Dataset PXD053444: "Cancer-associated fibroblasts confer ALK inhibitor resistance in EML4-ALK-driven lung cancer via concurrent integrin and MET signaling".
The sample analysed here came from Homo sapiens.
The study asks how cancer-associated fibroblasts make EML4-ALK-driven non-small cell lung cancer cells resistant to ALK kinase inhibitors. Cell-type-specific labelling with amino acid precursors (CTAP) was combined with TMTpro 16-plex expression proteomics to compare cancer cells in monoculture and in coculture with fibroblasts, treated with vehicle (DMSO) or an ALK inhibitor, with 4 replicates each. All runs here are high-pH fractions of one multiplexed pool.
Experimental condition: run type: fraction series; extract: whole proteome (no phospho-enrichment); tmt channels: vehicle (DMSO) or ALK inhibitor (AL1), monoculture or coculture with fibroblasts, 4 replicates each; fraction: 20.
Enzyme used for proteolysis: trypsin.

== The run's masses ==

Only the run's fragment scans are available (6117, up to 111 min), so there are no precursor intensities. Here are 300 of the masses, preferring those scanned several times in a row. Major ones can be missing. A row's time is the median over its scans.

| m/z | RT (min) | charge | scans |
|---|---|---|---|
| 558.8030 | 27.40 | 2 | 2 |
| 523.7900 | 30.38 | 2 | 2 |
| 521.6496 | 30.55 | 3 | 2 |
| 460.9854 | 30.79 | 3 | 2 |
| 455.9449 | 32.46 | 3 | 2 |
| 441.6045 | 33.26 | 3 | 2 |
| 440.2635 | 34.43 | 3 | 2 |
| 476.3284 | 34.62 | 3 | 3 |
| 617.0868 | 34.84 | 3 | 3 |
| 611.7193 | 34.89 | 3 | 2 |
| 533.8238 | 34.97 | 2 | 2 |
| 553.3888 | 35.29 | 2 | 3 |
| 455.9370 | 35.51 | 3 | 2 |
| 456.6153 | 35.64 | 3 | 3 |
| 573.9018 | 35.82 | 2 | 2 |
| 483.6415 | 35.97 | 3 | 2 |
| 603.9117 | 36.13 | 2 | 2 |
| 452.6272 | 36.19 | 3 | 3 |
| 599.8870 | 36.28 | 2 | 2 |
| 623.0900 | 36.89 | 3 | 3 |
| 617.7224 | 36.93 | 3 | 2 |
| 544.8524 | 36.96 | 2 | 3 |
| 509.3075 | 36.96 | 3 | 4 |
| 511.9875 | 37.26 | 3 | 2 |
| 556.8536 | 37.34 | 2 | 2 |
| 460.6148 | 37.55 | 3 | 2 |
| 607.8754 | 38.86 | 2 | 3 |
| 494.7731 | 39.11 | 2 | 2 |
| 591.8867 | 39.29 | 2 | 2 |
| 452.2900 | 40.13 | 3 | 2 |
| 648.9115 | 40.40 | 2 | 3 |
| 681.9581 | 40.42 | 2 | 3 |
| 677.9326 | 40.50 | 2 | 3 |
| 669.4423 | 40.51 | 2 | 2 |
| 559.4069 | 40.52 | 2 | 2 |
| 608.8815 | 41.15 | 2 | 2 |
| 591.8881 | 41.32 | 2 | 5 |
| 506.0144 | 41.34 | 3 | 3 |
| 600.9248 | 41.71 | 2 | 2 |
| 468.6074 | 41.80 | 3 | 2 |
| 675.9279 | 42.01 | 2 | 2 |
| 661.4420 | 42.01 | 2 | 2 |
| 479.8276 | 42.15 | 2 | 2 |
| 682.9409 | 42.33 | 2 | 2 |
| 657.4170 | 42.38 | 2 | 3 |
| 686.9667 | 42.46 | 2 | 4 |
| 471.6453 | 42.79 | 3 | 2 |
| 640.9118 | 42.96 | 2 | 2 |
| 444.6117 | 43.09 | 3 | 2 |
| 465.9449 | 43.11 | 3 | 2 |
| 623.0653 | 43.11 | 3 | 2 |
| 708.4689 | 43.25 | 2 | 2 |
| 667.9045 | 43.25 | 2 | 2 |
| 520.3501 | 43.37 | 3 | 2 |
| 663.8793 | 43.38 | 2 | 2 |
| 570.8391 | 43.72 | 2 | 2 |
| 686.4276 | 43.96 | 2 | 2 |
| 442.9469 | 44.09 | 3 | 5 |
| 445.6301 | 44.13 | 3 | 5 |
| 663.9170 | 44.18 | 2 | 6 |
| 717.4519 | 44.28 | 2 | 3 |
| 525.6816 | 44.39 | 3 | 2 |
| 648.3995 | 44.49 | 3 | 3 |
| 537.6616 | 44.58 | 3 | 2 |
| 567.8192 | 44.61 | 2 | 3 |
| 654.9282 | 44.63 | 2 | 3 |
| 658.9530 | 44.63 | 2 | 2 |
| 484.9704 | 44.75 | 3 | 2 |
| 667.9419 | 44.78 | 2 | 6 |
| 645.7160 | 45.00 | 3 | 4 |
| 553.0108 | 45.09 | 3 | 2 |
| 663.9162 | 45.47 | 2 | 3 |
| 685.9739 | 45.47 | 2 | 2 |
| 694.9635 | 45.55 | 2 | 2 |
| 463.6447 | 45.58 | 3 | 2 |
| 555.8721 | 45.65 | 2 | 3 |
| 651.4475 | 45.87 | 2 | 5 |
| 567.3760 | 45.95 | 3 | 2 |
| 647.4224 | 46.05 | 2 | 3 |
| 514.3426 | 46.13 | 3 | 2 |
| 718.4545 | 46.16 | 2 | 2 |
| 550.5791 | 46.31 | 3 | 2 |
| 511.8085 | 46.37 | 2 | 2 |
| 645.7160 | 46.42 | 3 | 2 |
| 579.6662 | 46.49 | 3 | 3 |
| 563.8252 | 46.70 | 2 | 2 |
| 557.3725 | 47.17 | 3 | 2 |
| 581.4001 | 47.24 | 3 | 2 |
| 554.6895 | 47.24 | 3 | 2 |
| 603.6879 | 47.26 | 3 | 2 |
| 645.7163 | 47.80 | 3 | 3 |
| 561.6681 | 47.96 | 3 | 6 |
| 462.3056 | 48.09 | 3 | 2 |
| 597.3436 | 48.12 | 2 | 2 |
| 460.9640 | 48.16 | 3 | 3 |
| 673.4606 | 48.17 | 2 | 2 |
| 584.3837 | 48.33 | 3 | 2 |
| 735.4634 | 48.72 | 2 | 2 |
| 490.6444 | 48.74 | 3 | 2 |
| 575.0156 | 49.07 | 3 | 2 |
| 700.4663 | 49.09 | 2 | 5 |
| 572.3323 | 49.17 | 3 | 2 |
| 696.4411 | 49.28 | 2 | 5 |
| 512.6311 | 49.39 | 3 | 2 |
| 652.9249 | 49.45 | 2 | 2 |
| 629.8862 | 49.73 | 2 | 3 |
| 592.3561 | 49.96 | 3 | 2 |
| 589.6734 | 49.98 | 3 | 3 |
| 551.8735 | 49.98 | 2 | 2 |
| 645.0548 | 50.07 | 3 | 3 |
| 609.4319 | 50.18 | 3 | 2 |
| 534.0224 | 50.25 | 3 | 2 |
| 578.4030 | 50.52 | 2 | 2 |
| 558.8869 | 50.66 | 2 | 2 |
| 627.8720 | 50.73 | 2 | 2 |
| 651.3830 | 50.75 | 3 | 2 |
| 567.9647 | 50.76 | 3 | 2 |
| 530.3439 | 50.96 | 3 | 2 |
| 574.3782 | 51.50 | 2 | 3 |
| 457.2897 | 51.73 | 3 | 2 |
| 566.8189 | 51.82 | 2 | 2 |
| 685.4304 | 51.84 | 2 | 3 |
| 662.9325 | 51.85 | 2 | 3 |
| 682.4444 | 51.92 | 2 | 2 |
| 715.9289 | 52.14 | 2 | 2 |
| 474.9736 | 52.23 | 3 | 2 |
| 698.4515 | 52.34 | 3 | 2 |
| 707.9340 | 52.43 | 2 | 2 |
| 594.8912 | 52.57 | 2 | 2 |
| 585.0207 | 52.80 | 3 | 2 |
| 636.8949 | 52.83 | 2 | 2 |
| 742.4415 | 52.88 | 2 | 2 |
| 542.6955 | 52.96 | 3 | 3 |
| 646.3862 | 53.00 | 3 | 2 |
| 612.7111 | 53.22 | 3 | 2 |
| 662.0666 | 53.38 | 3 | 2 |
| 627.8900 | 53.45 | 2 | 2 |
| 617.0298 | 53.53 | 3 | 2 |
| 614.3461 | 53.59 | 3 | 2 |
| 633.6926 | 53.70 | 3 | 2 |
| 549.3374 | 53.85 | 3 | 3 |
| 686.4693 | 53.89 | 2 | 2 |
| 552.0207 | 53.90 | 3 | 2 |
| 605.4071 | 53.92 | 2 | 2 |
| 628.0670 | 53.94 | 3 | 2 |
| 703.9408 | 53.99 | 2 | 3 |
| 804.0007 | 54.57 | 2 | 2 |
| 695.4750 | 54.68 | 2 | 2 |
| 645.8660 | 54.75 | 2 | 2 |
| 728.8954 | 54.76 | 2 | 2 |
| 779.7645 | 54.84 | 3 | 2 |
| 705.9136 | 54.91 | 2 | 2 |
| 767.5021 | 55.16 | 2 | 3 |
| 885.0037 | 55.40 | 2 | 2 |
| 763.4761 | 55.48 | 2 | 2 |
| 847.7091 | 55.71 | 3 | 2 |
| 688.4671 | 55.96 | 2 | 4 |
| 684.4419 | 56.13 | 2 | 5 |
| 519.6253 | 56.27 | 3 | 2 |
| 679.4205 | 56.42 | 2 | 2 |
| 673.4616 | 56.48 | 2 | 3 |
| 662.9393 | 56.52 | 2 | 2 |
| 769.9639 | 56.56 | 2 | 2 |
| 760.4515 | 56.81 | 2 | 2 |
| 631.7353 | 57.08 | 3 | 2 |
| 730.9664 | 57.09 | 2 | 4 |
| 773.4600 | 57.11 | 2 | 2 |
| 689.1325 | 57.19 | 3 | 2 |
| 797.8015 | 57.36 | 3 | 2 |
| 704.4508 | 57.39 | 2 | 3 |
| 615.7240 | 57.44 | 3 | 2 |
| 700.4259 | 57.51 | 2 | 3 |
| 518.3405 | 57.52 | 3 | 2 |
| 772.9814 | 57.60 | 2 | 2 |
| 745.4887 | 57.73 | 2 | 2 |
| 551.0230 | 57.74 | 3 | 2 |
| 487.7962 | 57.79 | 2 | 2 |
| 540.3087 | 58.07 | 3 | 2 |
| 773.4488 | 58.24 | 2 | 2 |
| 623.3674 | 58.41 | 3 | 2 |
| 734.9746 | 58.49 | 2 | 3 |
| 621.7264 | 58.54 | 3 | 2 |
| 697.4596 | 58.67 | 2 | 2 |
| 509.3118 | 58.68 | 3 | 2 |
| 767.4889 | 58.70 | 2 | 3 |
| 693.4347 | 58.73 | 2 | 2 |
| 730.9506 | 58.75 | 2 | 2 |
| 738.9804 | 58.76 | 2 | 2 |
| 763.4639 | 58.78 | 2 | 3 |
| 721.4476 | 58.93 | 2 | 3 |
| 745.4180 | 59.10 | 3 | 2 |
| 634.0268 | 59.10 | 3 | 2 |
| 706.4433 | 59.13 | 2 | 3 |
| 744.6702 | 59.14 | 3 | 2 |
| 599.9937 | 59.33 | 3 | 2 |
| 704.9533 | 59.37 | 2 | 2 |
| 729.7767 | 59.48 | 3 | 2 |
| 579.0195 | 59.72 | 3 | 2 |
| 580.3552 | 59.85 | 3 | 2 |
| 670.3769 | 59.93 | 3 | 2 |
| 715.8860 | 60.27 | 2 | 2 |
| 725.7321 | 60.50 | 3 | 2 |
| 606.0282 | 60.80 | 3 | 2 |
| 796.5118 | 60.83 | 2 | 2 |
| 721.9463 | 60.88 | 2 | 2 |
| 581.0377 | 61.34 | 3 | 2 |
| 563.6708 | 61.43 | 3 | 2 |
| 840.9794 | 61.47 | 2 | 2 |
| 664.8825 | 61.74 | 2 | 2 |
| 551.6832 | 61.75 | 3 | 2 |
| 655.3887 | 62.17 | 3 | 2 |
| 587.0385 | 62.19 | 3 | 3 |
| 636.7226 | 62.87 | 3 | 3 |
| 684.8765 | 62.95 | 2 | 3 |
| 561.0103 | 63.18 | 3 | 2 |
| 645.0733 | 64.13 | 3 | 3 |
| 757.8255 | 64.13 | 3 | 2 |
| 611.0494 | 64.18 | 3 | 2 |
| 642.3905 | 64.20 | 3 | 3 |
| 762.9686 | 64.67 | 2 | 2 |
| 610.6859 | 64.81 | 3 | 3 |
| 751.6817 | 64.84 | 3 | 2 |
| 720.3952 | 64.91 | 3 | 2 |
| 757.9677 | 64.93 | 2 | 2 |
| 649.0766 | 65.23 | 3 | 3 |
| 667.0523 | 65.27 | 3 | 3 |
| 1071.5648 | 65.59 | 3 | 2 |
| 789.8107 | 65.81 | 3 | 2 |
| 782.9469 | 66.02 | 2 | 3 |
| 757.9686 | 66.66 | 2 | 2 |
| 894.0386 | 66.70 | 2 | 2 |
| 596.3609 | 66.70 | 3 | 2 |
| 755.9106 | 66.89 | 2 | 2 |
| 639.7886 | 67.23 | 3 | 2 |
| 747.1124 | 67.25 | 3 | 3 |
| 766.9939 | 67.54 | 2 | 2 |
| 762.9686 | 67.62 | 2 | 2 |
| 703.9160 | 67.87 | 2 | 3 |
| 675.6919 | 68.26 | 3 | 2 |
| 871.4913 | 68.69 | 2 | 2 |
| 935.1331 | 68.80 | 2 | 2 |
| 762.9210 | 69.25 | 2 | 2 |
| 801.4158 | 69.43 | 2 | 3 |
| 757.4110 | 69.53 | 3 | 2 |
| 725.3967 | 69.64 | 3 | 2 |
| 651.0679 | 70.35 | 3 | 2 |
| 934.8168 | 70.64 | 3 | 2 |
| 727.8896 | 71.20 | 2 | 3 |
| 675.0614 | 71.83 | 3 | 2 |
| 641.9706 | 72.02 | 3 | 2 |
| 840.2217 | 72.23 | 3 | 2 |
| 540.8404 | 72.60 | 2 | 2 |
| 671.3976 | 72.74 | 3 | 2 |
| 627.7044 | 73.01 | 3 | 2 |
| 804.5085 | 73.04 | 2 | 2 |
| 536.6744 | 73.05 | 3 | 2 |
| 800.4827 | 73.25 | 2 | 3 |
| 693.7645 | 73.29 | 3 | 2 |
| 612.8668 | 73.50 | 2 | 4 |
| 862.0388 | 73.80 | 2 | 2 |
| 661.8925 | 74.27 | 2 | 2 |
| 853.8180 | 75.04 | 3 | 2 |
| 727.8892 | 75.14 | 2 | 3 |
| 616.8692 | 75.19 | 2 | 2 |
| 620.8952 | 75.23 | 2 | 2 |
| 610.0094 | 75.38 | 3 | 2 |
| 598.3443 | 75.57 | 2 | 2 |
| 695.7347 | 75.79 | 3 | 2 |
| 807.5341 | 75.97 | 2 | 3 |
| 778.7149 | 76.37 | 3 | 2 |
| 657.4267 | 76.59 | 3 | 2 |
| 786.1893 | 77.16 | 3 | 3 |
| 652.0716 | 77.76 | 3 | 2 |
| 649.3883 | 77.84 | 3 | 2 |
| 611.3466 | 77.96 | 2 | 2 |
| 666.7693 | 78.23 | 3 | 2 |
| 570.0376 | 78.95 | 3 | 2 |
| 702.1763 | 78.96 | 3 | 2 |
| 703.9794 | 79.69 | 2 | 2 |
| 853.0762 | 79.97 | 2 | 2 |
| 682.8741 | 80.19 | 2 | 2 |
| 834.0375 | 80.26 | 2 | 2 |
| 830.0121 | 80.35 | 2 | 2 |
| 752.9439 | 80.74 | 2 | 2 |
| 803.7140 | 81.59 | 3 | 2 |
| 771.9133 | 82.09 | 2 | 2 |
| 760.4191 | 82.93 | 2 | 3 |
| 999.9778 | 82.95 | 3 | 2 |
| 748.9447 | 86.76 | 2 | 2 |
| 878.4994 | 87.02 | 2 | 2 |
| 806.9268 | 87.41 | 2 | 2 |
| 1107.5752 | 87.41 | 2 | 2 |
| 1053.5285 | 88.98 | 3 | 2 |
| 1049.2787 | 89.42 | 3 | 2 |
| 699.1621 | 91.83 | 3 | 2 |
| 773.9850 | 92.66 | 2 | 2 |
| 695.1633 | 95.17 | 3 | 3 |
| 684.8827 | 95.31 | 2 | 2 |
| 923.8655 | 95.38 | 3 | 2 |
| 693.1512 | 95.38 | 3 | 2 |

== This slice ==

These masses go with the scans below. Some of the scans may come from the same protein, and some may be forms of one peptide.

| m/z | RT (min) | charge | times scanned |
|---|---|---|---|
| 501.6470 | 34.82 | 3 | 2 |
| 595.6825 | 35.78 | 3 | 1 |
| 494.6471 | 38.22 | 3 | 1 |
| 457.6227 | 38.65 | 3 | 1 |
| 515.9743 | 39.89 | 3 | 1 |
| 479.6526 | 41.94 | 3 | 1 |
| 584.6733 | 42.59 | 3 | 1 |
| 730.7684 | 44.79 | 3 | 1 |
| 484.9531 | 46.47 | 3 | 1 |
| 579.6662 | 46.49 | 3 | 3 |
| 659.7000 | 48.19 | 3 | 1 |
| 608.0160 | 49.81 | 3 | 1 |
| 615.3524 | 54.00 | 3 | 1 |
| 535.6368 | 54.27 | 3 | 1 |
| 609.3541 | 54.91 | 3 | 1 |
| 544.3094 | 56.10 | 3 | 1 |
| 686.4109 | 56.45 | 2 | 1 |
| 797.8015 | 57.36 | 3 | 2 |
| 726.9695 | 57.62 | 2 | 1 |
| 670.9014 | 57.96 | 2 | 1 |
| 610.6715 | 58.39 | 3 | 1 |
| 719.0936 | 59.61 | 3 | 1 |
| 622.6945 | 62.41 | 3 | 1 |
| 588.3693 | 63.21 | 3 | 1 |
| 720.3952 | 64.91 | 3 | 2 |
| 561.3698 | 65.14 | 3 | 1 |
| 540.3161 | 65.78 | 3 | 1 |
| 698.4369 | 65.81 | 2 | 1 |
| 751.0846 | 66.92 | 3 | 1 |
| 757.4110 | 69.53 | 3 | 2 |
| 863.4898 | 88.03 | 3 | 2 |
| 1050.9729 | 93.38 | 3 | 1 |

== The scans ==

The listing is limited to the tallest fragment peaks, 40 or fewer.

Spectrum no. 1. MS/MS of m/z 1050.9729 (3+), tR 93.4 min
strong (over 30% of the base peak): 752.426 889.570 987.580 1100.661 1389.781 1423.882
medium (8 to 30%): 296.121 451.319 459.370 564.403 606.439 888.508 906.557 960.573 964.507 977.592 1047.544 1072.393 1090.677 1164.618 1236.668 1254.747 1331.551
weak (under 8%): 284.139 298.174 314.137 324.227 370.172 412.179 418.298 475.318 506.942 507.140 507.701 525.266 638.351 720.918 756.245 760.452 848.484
Proposed peptides:
- [TMTpro]-GIEGVQVIPLIPGAGEIIIADNIIK[TMTpro] [good, 90%]
Fragment matches:
int(IPL): 324.227
int(PGAGE): 412.179
y1: 451.319
b2: 475.318
int(PGAGEI): 525.266
y2: 564.403
b5: 760.452
b6: 888.508
y5: 906.557
y6-NH3: 960.573
y6: 977.592
b7: 987.580
y7: 1090.677
b8: 1100.661
b11: 1423.882

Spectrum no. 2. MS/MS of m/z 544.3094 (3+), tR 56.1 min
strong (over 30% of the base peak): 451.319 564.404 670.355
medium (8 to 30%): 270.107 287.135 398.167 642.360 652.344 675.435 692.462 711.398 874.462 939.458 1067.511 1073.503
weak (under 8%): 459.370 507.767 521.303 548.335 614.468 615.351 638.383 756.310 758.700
Proposed peptides:
- [TMTpro]-FSMPGDQIK[TMTpro] [firm, 98%]
Fragment matches:
int(PGD): 270.107
int(PGDQ): 398.167
y1: 451.319
b2-H2O: 521.303
y2: 564.404
a3: 642.360
b3-H2O: 652.344
b3: 670.355
y3-NH3: 675.435
y3: 692.462
b6: 939.458
b7: 1067.511

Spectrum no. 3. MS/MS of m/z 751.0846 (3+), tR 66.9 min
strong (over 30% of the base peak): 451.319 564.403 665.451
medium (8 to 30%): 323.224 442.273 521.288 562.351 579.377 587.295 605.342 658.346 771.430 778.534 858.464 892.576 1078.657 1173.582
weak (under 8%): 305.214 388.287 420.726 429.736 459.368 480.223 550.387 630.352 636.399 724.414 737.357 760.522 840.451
Proposed peptides:
- [TMTpro]-TDHLSWEWNLTIK[TMTpro] [firm, 99%]
Fragment matches:
whole tag: 305.214
b5-H2O++: 420.726
b5++: 429.736
y1: 451.319
b2: 521.288
y2: 564.403
b7++: 587.295
a3: 630.352
b3: 658.346
y3: 665.451
b9++: 737.357
y4-H2O: 760.522
b4: 771.430
y4: 778.534
b5-H2O: 840.451
b5: 858.464
y5: 892.576
y6: 1078.657
b7: 1173.582

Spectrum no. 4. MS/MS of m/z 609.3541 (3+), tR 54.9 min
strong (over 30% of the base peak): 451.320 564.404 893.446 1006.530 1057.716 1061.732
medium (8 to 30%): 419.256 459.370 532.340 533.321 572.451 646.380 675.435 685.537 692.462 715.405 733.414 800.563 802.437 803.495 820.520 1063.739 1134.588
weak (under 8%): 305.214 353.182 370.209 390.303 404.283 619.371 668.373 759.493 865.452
Proposed peptides:
- [TMTpro]-NLNSC[Carbamidomethyl]LQQLK[TMTpro] [firm, 99%]
Fragment matches:
whole tag: 305.214
int(LQQ): 370.209
b1: 419.256
y1: 451.320
b2: 532.340
y2: 564.404
b3: 646.380
y3-NH3: 675.435
y3: 692.462
b4-H2O: 715.405
b4: 733.414
y4-NH3: 803.495
y4: 820.520
a5: 865.452
b5: 893.446
b6: 1006.530
b7: 1134.588

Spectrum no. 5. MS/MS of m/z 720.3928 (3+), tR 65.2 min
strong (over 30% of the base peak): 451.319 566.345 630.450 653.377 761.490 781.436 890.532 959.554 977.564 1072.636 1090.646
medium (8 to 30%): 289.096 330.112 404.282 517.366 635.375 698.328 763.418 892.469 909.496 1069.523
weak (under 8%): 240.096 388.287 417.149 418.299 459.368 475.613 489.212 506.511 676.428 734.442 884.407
Proposed peptides:
- [TMTpro]-VILMESLC[Carbamidomethyl]QQSDK[TMTpro] [firm, 99%]
Fragment matches:
int(C[Carbamidomethyl]Q): 289.096
b1: 404.282
y1: 451.319
int(SLC[Carbamidomethyl]Q): 489.212
b2: 517.366
y2: 566.345
b3: 630.450
y3: 653.377
b4: 761.490
y4-H2O: 763.418
y4: 781.436
b5: 890.532
y5-NH3: 892.469
y5: 909.496
b6-H2O: 959.554
b6: 977.564
y6: 1069.523
b7-H2O: 1072.636
b7: 1090.646

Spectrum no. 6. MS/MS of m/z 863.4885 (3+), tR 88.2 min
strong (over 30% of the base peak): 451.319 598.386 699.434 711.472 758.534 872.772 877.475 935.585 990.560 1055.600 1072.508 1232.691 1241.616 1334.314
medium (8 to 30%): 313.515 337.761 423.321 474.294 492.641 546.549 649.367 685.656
Proposed peptides:
- [TMTpro]-ALC[Carbamidomethyl]LDLLELSTTNEIFK[TMTpro] [firm, 99%]
Fragment matches:
y1: 451.319
y2: 598.386
b3: 649.367
y3: 711.472
b5: 877.475
b6: 990.560
y6: 1055.600
b8: 1232.691

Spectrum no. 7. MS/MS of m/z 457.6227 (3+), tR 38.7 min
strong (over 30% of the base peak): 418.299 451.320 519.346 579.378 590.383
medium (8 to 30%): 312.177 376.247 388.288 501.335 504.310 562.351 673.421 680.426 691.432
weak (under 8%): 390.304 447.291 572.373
Proposed peptides:
- [TMTpro]-LTATTQK[TMTpro] [firm, 99%]
Fragment matches:
a1: 390.304
b1: 418.299
y1: 451.320
b2-H2O: 501.335
b2: 519.346
y2-NH3: 562.351
b3-H2O: 572.373
y2: 579.378
b3: 590.383
b4-H2O: 673.421
y3: 680.426
b4: 691.432

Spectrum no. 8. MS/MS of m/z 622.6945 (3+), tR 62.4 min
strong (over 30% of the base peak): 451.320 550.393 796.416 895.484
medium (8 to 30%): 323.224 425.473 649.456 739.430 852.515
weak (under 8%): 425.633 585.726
Proposed peptides:
- [TMTpro]-FTQDVYSAVVK[TMTpro] with an M+1 precursor [firm, 99%]
Fragment matches:
y1: 451.320
y2: 550.393
y3: 649.456
b4: 796.416
b5: 895.484

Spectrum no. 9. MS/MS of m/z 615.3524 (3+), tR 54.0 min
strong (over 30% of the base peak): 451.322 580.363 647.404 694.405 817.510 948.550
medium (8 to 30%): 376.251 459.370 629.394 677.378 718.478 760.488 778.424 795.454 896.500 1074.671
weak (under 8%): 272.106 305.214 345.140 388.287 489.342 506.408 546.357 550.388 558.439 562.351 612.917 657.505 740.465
Proposed peptides:
- [TMTpro]-ALGTLGMTTNEK[TMTpro] [firm, 99%]
Fragment matches:
whole tag: 305.214
int(TNE): 345.140
b1: 376.251
y1: 451.322
b3: 546.357
y2-H2O: 562.351
y2: 580.363
b4-H2O: 629.394
b4: 647.404
y3-NH3: 677.378
y3: 694.405
b5: 760.488
y4-NH3: 778.424
y4: 795.454
b6: 817.510
y5: 896.500
b7: 948.550

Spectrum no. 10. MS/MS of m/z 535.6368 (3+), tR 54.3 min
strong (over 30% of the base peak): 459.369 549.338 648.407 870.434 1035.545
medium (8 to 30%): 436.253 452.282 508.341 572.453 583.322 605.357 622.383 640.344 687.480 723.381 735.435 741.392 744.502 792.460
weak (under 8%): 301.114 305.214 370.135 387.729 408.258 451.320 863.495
Proposed peptides:
- [TMTpro]-FMGTELNGK[TMTpro] [firm, 99%]
Fragment matches:
whole tag: 305.214
y1: 451.320
b1: 452.282
y2: 508.341
b2: 583.322
y3-NH3: 605.357
y3: 622.383
b3: 640.344
b4-H2O: 723.381
b4: 741.392
b5: 870.434

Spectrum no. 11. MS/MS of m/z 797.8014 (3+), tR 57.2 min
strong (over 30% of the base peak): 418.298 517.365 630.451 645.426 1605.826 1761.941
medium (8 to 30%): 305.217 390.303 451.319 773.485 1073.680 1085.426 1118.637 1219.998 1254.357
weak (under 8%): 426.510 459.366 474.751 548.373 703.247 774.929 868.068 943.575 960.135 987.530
Proposed peptides:
- [TMTpro]-LVIPSELGYGERGAPPK[TMTpro] [firm, 99%]
Fragment matches:
a1: 390.303
b1: 418.298
y1: 451.319
b2: 517.365
y2: 548.373
b3: 630.451
y3: 645.426
y5: 773.485
b6: 943.575
y14: 1761.941

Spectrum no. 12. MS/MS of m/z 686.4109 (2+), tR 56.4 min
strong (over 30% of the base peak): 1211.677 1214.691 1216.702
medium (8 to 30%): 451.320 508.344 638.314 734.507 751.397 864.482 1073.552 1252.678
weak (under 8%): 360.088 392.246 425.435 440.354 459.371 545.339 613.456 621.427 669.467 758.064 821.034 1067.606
Proposed peptides:
- [TMTpro]-SMDLLGK[TMTpro] [firm, 99%]
Fragment matches:
b1: 392.246
y1: 451.320
y2: 508.344
y3: 621.427
b3: 638.314
y4: 734.507
b4: 751.397
b5: 864.482

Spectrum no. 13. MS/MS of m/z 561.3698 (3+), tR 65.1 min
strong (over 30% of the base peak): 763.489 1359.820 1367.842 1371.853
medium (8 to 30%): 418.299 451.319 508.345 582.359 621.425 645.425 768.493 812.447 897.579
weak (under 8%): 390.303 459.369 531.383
Proposed peptides:
- [TMTpro]-ILNLRFLGK[TMTpro] [firm, 99%]
Fragment matches:
a1: 390.303
b1: 418.299
y1: 451.319
y2: 508.345
b2: 531.383
y3: 621.425
b3: 645.425
y4: 768.493
b5-NH3: 897.579

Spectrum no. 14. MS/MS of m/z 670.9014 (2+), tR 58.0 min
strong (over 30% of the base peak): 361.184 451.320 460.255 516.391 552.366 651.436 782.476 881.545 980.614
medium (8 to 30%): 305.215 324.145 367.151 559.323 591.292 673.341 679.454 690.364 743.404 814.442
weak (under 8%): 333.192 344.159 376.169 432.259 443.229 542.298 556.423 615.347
Proposed peptides:
- NFVVVMVTK[TMTpro] [firm, 99%]
Fragment matches:
whole tag: 305.215
a3: 333.192
b3-NH3: 344.159
b3: 361.184
a4: 432.259
b4-NH3: 443.229
y1: 451.320
b4: 460.255
b5-NH3: 542.298
y2: 552.366
b5: 559.323
y3: 651.436
b6-NH3: 673.341
b6: 690.364
y4: 782.476
y5: 881.545
y6: 980.614

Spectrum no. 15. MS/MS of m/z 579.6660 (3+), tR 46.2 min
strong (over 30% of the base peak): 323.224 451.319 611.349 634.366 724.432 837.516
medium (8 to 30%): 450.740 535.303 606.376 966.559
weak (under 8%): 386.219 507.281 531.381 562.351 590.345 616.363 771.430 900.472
Proposed peptides:
- [TMTpro]-LYGDFLSWK[TMTpro] [tentative, 50%]
Fragment matches:
y7+++: 386.219
y1: 451.319
y3: 724.432
y4: 837.516
b5: 900.472
y5-H2O: 966.559

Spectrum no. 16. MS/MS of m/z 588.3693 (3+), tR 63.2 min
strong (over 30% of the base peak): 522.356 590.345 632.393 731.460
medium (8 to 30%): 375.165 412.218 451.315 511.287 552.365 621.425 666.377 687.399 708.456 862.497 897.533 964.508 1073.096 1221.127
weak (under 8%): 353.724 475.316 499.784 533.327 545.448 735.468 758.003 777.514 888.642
Proposed peptides:
- [TMTpro]-DIVVPSLNVAK[TMTpro] [firm, 99%]
Fragment matches:
int(PSLN): 412.218
y1: 451.315
int(PSLNV): 511.287
y2: 522.356
b2: 533.327
y3: 621.425
b3: 632.393
b4: 731.460
y4: 735.468
b6-H2O: 897.533

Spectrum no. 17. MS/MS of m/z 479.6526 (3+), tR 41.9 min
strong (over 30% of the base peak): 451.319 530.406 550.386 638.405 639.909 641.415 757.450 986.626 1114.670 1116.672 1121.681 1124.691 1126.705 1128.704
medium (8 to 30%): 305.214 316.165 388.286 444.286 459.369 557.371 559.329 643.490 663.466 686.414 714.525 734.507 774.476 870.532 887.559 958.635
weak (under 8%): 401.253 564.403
Proposed peptides:
- [TMTpro]-RIEAIVK[TMTpro] [fair, 80%]
Fragment matches:
whole tag: 305.214
b5++: 444.286
y1: 451.319
y2: 550.386
b2-NH3: 557.371
y3: 663.466
b3-NH3: 686.414
y4: 734.507
b4-NH3: 757.450
b4: 774.476
b5-NH3: 870.532
b5: 887.559
a6: 958.635
b6: 986.626

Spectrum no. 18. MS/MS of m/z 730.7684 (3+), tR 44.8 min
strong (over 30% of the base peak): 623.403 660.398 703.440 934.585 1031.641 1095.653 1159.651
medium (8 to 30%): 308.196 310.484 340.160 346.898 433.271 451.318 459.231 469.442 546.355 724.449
Proposed peptides:
- [TMTpro]-RM[Oxidation]VIPNQPPLTATK[TMTpro] [good, 90%]
Fragment matches:
int(PPL): 308.196
int(PNQ): 340.160
y1: 451.318
y3: 623.403
y4: 724.449
y6: 934.585
y7: 1031.641
b7-CH4SO: 1095.653
b7: 1159.651

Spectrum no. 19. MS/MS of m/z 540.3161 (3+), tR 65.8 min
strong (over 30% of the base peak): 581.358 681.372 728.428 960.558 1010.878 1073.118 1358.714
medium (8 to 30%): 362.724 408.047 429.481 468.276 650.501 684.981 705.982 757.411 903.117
Proposed peptides:
- [TMTpro]-YIFPLDDK[TMTpro] [good, 90%]
Fragment matches:
b1: 468.276
b2: 581.358
y3: 681.372
b3: 728.428

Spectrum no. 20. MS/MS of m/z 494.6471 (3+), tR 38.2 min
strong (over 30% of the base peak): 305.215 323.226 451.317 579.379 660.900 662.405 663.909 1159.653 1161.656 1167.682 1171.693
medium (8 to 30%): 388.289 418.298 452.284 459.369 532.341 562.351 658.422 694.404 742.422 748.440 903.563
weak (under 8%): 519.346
Proposed peptides:
- [TMTpro]-ITRIDQK[TMTpro] [tentative, 45%]
- [TMTpro]-LTRLDQK[TMTpro] [tentative, 45%]
I/L variants: identical fragment masses.
Fragment matches, taking the likeliest candidate:
whole tag: 305.215
b1: 418.298
y1: 451.317
b5++: 452.284
b2: 519.346
y2-NH3: 562.351
y2: 579.379
b3-NH3: 658.422
y3: 694.404
b5: 903.563

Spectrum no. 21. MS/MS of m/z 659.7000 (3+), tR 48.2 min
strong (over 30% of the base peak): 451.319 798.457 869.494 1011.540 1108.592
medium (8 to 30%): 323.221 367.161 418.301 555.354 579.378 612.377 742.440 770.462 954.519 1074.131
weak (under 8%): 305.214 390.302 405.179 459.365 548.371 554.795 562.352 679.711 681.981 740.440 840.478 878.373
Proposed peptides:
- [TMTpro]-LHGWAPGPDYQK[TMTpro] [firm, 99%]
Fragment matches:
whole tag: 305.214
int(PGPD): 367.161
a1: 390.302
b1: 418.301
y1: 451.319
y7++: 554.795
b2: 555.354
y2-NH3: 562.352
y2: 579.378
b3: 612.377
y3: 742.440
a4: 770.462
b4: 798.457
b5: 869.494
y5: 954.519
y6: 1011.540
y7: 1108.592

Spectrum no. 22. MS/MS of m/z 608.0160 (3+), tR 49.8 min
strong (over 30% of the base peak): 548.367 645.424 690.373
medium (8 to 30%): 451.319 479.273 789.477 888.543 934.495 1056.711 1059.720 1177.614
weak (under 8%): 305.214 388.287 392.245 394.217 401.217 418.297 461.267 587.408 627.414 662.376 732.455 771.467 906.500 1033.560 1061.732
Proposed peptides:
- [TMTpro]-SSPNPFVGSPPK[TMTpro] [firm, 99%]
Fragment matches:
whole tag: 305.214
b1: 392.245
int(PFVG): 401.217
y1: 451.319
b2-H2O: 461.267
b2: 479.273
y2: 548.367
y3-H2O: 627.414
y3: 645.424
a4: 662.376
b4: 690.373
y4: 732.455
y5-H2O: 771.467
y5: 789.477
y6: 888.543
a6: 906.500
b6: 934.495
b7: 1033.560
b9: 1177.614

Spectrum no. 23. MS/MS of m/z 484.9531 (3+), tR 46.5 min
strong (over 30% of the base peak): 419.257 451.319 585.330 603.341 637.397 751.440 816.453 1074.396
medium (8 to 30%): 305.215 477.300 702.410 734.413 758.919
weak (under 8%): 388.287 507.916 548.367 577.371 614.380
Proposed peptides:
- [TMTpro]-NPSVNWK[TMTpro] [firm, 99%]
Fragment matches:
whole tag: 305.215
b1: 419.257
y1: 451.319
b3-H2O: 585.330
b3: 603.341
y2: 637.397
b4: 702.410
y3-NH3: 734.413
y3: 751.440
b5: 816.453

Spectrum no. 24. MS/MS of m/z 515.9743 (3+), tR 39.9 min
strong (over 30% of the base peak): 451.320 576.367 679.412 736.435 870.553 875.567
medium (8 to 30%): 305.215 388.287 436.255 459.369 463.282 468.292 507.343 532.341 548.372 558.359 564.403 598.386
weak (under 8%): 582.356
Proposed peptides:
- [TMTpro]-ASLPHGPMK[TMTpro] [firm, 99%]
Fragment matches:
whole tag: 305.215
y1: 451.320
b2: 463.282
a3: 548.372
b3-H2O: 558.359
b3: 576.367
y2: 582.356
y3: 679.412
y4: 736.435

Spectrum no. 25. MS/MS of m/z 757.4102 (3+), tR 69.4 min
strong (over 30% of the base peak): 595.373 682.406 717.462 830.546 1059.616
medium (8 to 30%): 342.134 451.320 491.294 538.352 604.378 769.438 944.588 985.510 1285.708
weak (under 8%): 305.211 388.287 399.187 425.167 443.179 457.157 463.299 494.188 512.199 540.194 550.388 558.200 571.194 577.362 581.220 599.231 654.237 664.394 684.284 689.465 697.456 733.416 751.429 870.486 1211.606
Proposed peptides:
- [TMTpro]-WLLLNDPEDTSSGSK[TMTpro] [firm, 99%]
Fragment matches:
int(PEDT): 443.179
y1: 451.320
int(DPED): 457.157
a1: 463.299
b1: 491.294
y2: 538.352
y3-H2O: 577.362
y3: 595.373
b2: 604.378
y4-H2O: 664.394
y4: 682.406
a3: 689.465
b3: 717.462
y5-H2O: 751.429
y5: 769.438
b4: 830.546
y6: 870.486
b5: 944.588
y7: 985.510
b6: 1059.616
y9: 1211.606
b8: 1285.708

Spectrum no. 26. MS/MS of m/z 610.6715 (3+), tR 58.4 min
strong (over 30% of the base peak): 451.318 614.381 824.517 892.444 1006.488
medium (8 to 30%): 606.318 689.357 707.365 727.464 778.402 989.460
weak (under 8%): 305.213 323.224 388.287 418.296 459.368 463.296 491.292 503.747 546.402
Proposed peptides:
- [TMTpro]-WDTANNPLYK[TMTpro] [firm, 99%]
Fragment matches:
whole tag: 305.213
y1: 451.318
a1: 463.296
b1: 491.292
b2: 606.318
y2: 614.381
b3-H2O: 689.357
b3: 707.365
y3: 727.464
b4: 778.402
y4: 824.517
b5: 892.444
b6-NH3: 989.460
b6: 1006.488

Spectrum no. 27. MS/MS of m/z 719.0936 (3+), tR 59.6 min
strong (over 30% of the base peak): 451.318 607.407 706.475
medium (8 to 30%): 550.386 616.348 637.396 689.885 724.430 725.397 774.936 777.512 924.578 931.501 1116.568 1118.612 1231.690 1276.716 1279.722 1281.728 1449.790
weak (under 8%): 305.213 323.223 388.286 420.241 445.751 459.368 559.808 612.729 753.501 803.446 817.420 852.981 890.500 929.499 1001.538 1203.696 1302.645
Proposed peptides:
- [TMTpro]-LRNSDVEIFAVGVK[TMTpro] [firm, 99%]
Fragment matches:
whole tag: 305.213
b5++: 445.751
y1: 451.318
y2: 550.386
b7++: 559.808
y3: 607.407
b8++: 616.348
b9++: 689.885
y4: 706.475
b10++: 725.397
b11++: 774.936
y5: 777.512
b12++: 803.446
b13++: 852.981
b5: 890.500
y6: 924.578
b7: 1118.612
a8: 1203.696
b8: 1231.690
b10: 1449.790

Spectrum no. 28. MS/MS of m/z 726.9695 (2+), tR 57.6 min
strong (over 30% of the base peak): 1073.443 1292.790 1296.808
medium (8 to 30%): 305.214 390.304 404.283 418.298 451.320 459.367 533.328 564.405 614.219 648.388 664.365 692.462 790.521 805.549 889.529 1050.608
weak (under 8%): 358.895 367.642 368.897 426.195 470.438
Proposed peptides:
- [TMTpro]-ITELQLK[TMTpro] [firm, 99%]
Fragment matches:
whole tag: 305.214
a1: 390.304
b1: 418.298
y1: 451.320
y2: 564.405
b3: 648.388
y3: 692.462
y4: 805.549
b5: 889.529

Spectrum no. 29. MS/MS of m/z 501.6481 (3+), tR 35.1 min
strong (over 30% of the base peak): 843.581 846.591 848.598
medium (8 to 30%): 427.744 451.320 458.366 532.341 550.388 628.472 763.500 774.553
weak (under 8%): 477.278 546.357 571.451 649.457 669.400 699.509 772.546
Proposed peptides:
- [TMTpro]-LNHANVVK[TMTpro] [firm, 99%]
Fragment matches:
b5++: 427.744
y1: 451.320
b6++: 477.278
b2: 532.341
y2: 550.388
y3: 649.457
b3: 669.400
y4: 763.500

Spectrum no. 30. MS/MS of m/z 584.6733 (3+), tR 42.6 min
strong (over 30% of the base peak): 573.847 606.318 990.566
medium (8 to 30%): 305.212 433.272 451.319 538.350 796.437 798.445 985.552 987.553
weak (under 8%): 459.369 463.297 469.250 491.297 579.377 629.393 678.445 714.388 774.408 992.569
Proposed peptides:
- [TMTpro]-WDPASGRVQK[TMTpro] [firm, 99%]
Fragment matches:
whole tag: 305.212
y1: 451.319
a1: 463.297
int(PASGR): 469.250
b1: 491.297
y8++: 573.847
y2: 579.377
b2: 606.318
y3: 678.445
b4: 774.408

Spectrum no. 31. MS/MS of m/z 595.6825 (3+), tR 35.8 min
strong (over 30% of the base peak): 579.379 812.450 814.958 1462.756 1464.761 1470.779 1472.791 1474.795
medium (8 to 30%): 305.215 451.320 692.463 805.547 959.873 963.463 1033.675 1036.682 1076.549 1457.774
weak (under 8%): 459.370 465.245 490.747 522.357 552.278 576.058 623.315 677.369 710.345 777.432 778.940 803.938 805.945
Proposed peptides:
- [TMTpro]-C[Carbamidomethyl]SASNRIIGAK[TMTpro] [firm, 99%]
Fragment matches:
whole tag: 305.215
y1: 451.320
b1: 465.245
b6++: 490.747
y2: 522.357
b2: 552.278
y3: 579.379
b3: 623.315
y4: 692.463
b4: 710.345
y5: 805.547
b6-NH3: 963.463
b7-NH3: 1076.549

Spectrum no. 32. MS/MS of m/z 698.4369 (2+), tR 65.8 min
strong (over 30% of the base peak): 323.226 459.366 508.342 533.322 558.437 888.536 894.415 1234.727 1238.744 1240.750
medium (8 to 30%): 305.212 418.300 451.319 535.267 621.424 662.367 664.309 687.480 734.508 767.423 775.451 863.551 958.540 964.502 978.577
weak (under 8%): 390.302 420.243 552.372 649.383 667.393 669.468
Proposed peptides:
- [TMTpro]-LDELLGK[TMTpro] [tentative, 50%]
- [TMTpro]-IDELLGK[TMTpro] [tentative, 50%]
I/L variants: identical fragment masses.
Fragment matches, taking the likeliest candidate:
whole tag: 305.212
a1: 390.302
b1: 418.300
y1: 451.319
y2: 508.342
b2: 533.322
y3: 621.424
b3: 662.367
y4: 734.508
b4: 775.451
y5: 863.551
b5: 888.536
y6: 978.577

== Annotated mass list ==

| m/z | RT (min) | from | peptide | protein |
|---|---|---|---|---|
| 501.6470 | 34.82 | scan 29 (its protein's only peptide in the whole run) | [TMTpro]-LNHANVVK[TMTpro] | CILK1 (or a close relative) (rests on one peptide) |
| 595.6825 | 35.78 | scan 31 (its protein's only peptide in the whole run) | [TMTpro]-C[Carbamidomethyl]SASNRIIGAK[TMTpro] | RPS21 (rests on one peptide) |
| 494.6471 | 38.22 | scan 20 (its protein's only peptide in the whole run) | [TMTpro]-ITRIDQK[TMTpro] (I or L uncertain) | DDX60L (or a close relative) (rests on one peptide) |
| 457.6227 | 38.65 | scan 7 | [TMTpro]-LTATTQK[TMTpro] | TPR |
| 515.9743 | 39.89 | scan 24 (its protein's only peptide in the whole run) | [TMTpro]-ASLPHGPMK[TMTpro] | HYCC1 (rests on one peptide) |
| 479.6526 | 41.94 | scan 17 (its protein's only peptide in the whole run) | [TMTpro]-RIEAIVK[TMTpro] (uncertain) | NDUFV2, if the peptide is right (rests on one peptide) |
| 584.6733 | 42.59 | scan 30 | [TMTpro]-WDPASGRVQK[TMTpro] | COL12A1 |
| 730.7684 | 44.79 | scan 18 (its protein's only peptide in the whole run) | [TMTpro]-RM[Oxidation]VIPNQPPLTATK[TMTpro] | LPP (rests on one peptide) |
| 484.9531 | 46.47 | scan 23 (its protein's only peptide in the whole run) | [TMTpro]-NPSVNWK[TMTpro] | CSE1L (rests on one peptide) |
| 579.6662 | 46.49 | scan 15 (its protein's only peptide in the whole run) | [TMTpro]-LYGDFLSWK[TMTpro] (uncertain) | TRAPPC9, if the peptide is right (rests on one peptide) |
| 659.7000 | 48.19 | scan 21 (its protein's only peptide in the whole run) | [TMTpro]-LHGWAPGPDYQK[TMTpro] | PRRC2B (rests on one peptide) |
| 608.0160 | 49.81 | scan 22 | [TMTpro]-SSPNPFVGSPPK[TMTpro] | DAB2 |
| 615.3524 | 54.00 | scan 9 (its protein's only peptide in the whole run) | [TMTpro]-ALGTLGMTTNEK[TMTpro] | UBR4 (rests on one peptide) |
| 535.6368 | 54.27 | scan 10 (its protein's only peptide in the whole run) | [TMTpro]-FMGTELNGK[TMTpro] | PHGDH (rests on one peptide) |
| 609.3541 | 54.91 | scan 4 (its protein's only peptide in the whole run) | [TMTpro]-NLNSC[Carbamidomethyl]LQQLK[TMTpro] | GOLGA3 (rests on one peptide) |
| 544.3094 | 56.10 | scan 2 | [TMTpro]-FSMPGDQIK[TMTpro] | PARP4 |
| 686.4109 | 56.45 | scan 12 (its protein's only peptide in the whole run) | [TMTpro]-SMDLLGK[TMTpro] | ATP2C1 (rests on one peptide) |
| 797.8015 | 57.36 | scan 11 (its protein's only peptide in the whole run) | [TMTpro]-LVIPSELGYGERGAPPK[TMTpro] | FKBP2 (rests on one peptide) |
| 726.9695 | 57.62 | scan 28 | [TMTpro]-ITELQLK[TMTpro] | TPR |
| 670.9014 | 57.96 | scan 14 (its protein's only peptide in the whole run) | NFVVVMVTK[TMTpro] | RAD23A (or a close relative) (rests on one peptide) |
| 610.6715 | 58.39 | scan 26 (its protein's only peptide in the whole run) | [TMTpro]-WDTANNPLYK[TMTpro] | ITGB3 (rests on one peptide) |
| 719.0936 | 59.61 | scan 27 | [TMTpro]-LRNSDVEIFAVGVK[TMTpro] | COL12A1 |
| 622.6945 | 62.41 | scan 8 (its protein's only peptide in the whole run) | [TMTpro]-FTQDVYSAVVK[TMTpro] with an M+1 precursor | FAT1 (rests on one peptide) |
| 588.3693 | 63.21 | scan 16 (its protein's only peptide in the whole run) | [TMTpro]-DIVVPSLNVAK[TMTpro] | EXOC3 (rests on one peptide) |
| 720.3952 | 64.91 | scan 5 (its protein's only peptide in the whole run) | [TMTpro]-VILMESLC[Carbamidomethyl]QQSDK[TMTpro] | SPECC1L (rests on one peptide) |
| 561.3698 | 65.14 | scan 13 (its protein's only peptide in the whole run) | [TMTpro]-ILNLRFLGK[TMTpro] | SUPT5H (rests on one peptide) |
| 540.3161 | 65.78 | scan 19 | [TMTpro]-YIFPLDDK[TMTpro] | PARP4 |
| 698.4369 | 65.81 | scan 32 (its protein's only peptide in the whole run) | [TMTpro]-LDELLGK[TMTpro] (I or L uncertain) | SMIM12 (or a close relative) (rests on one peptide) |
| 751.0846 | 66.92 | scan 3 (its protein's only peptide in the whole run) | [TMTpro]-TDHLSWEWNLTIK[TMTpro] | ARHGDIA (rests on one peptide) |
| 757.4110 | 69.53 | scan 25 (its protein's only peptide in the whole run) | [TMTpro]-WLLLNDPEDTSSGSK[TMTpro] | MYOF (rests on one peptide) |
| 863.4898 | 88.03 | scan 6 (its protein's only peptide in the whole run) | [TMTpro]-ALC[Carbamidomethyl]LDLLELSTTNEIFK[TMTpro] | UTRN (rests on one peptide) |
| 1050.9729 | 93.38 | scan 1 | [TMTpro]-GIEGVQVIPLIPGAGEIIIADNIIK[TMTpro] | ABCD3 |

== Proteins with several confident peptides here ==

- Scans 2 and 19: 2 peptides of Protein mono-ADP-ribosyltransferase PARP4 (PARP4, Q9UKK3). These scans cover residues 564-572 and 657-664 of its 1724 residues.
- Scans 7 and 28: 2 peptides of Nucleoprotein TPR (TPR, P12270). These scans cover residues 576-582 and 749-755 of its 2363 residues.
- Scans 27 and 30: 2 peptides of Collagen alpha-1(XII) chain (COL12A1, Q99715). These scans cover residues 564-577 and 1773-1782 of its 3063 residues.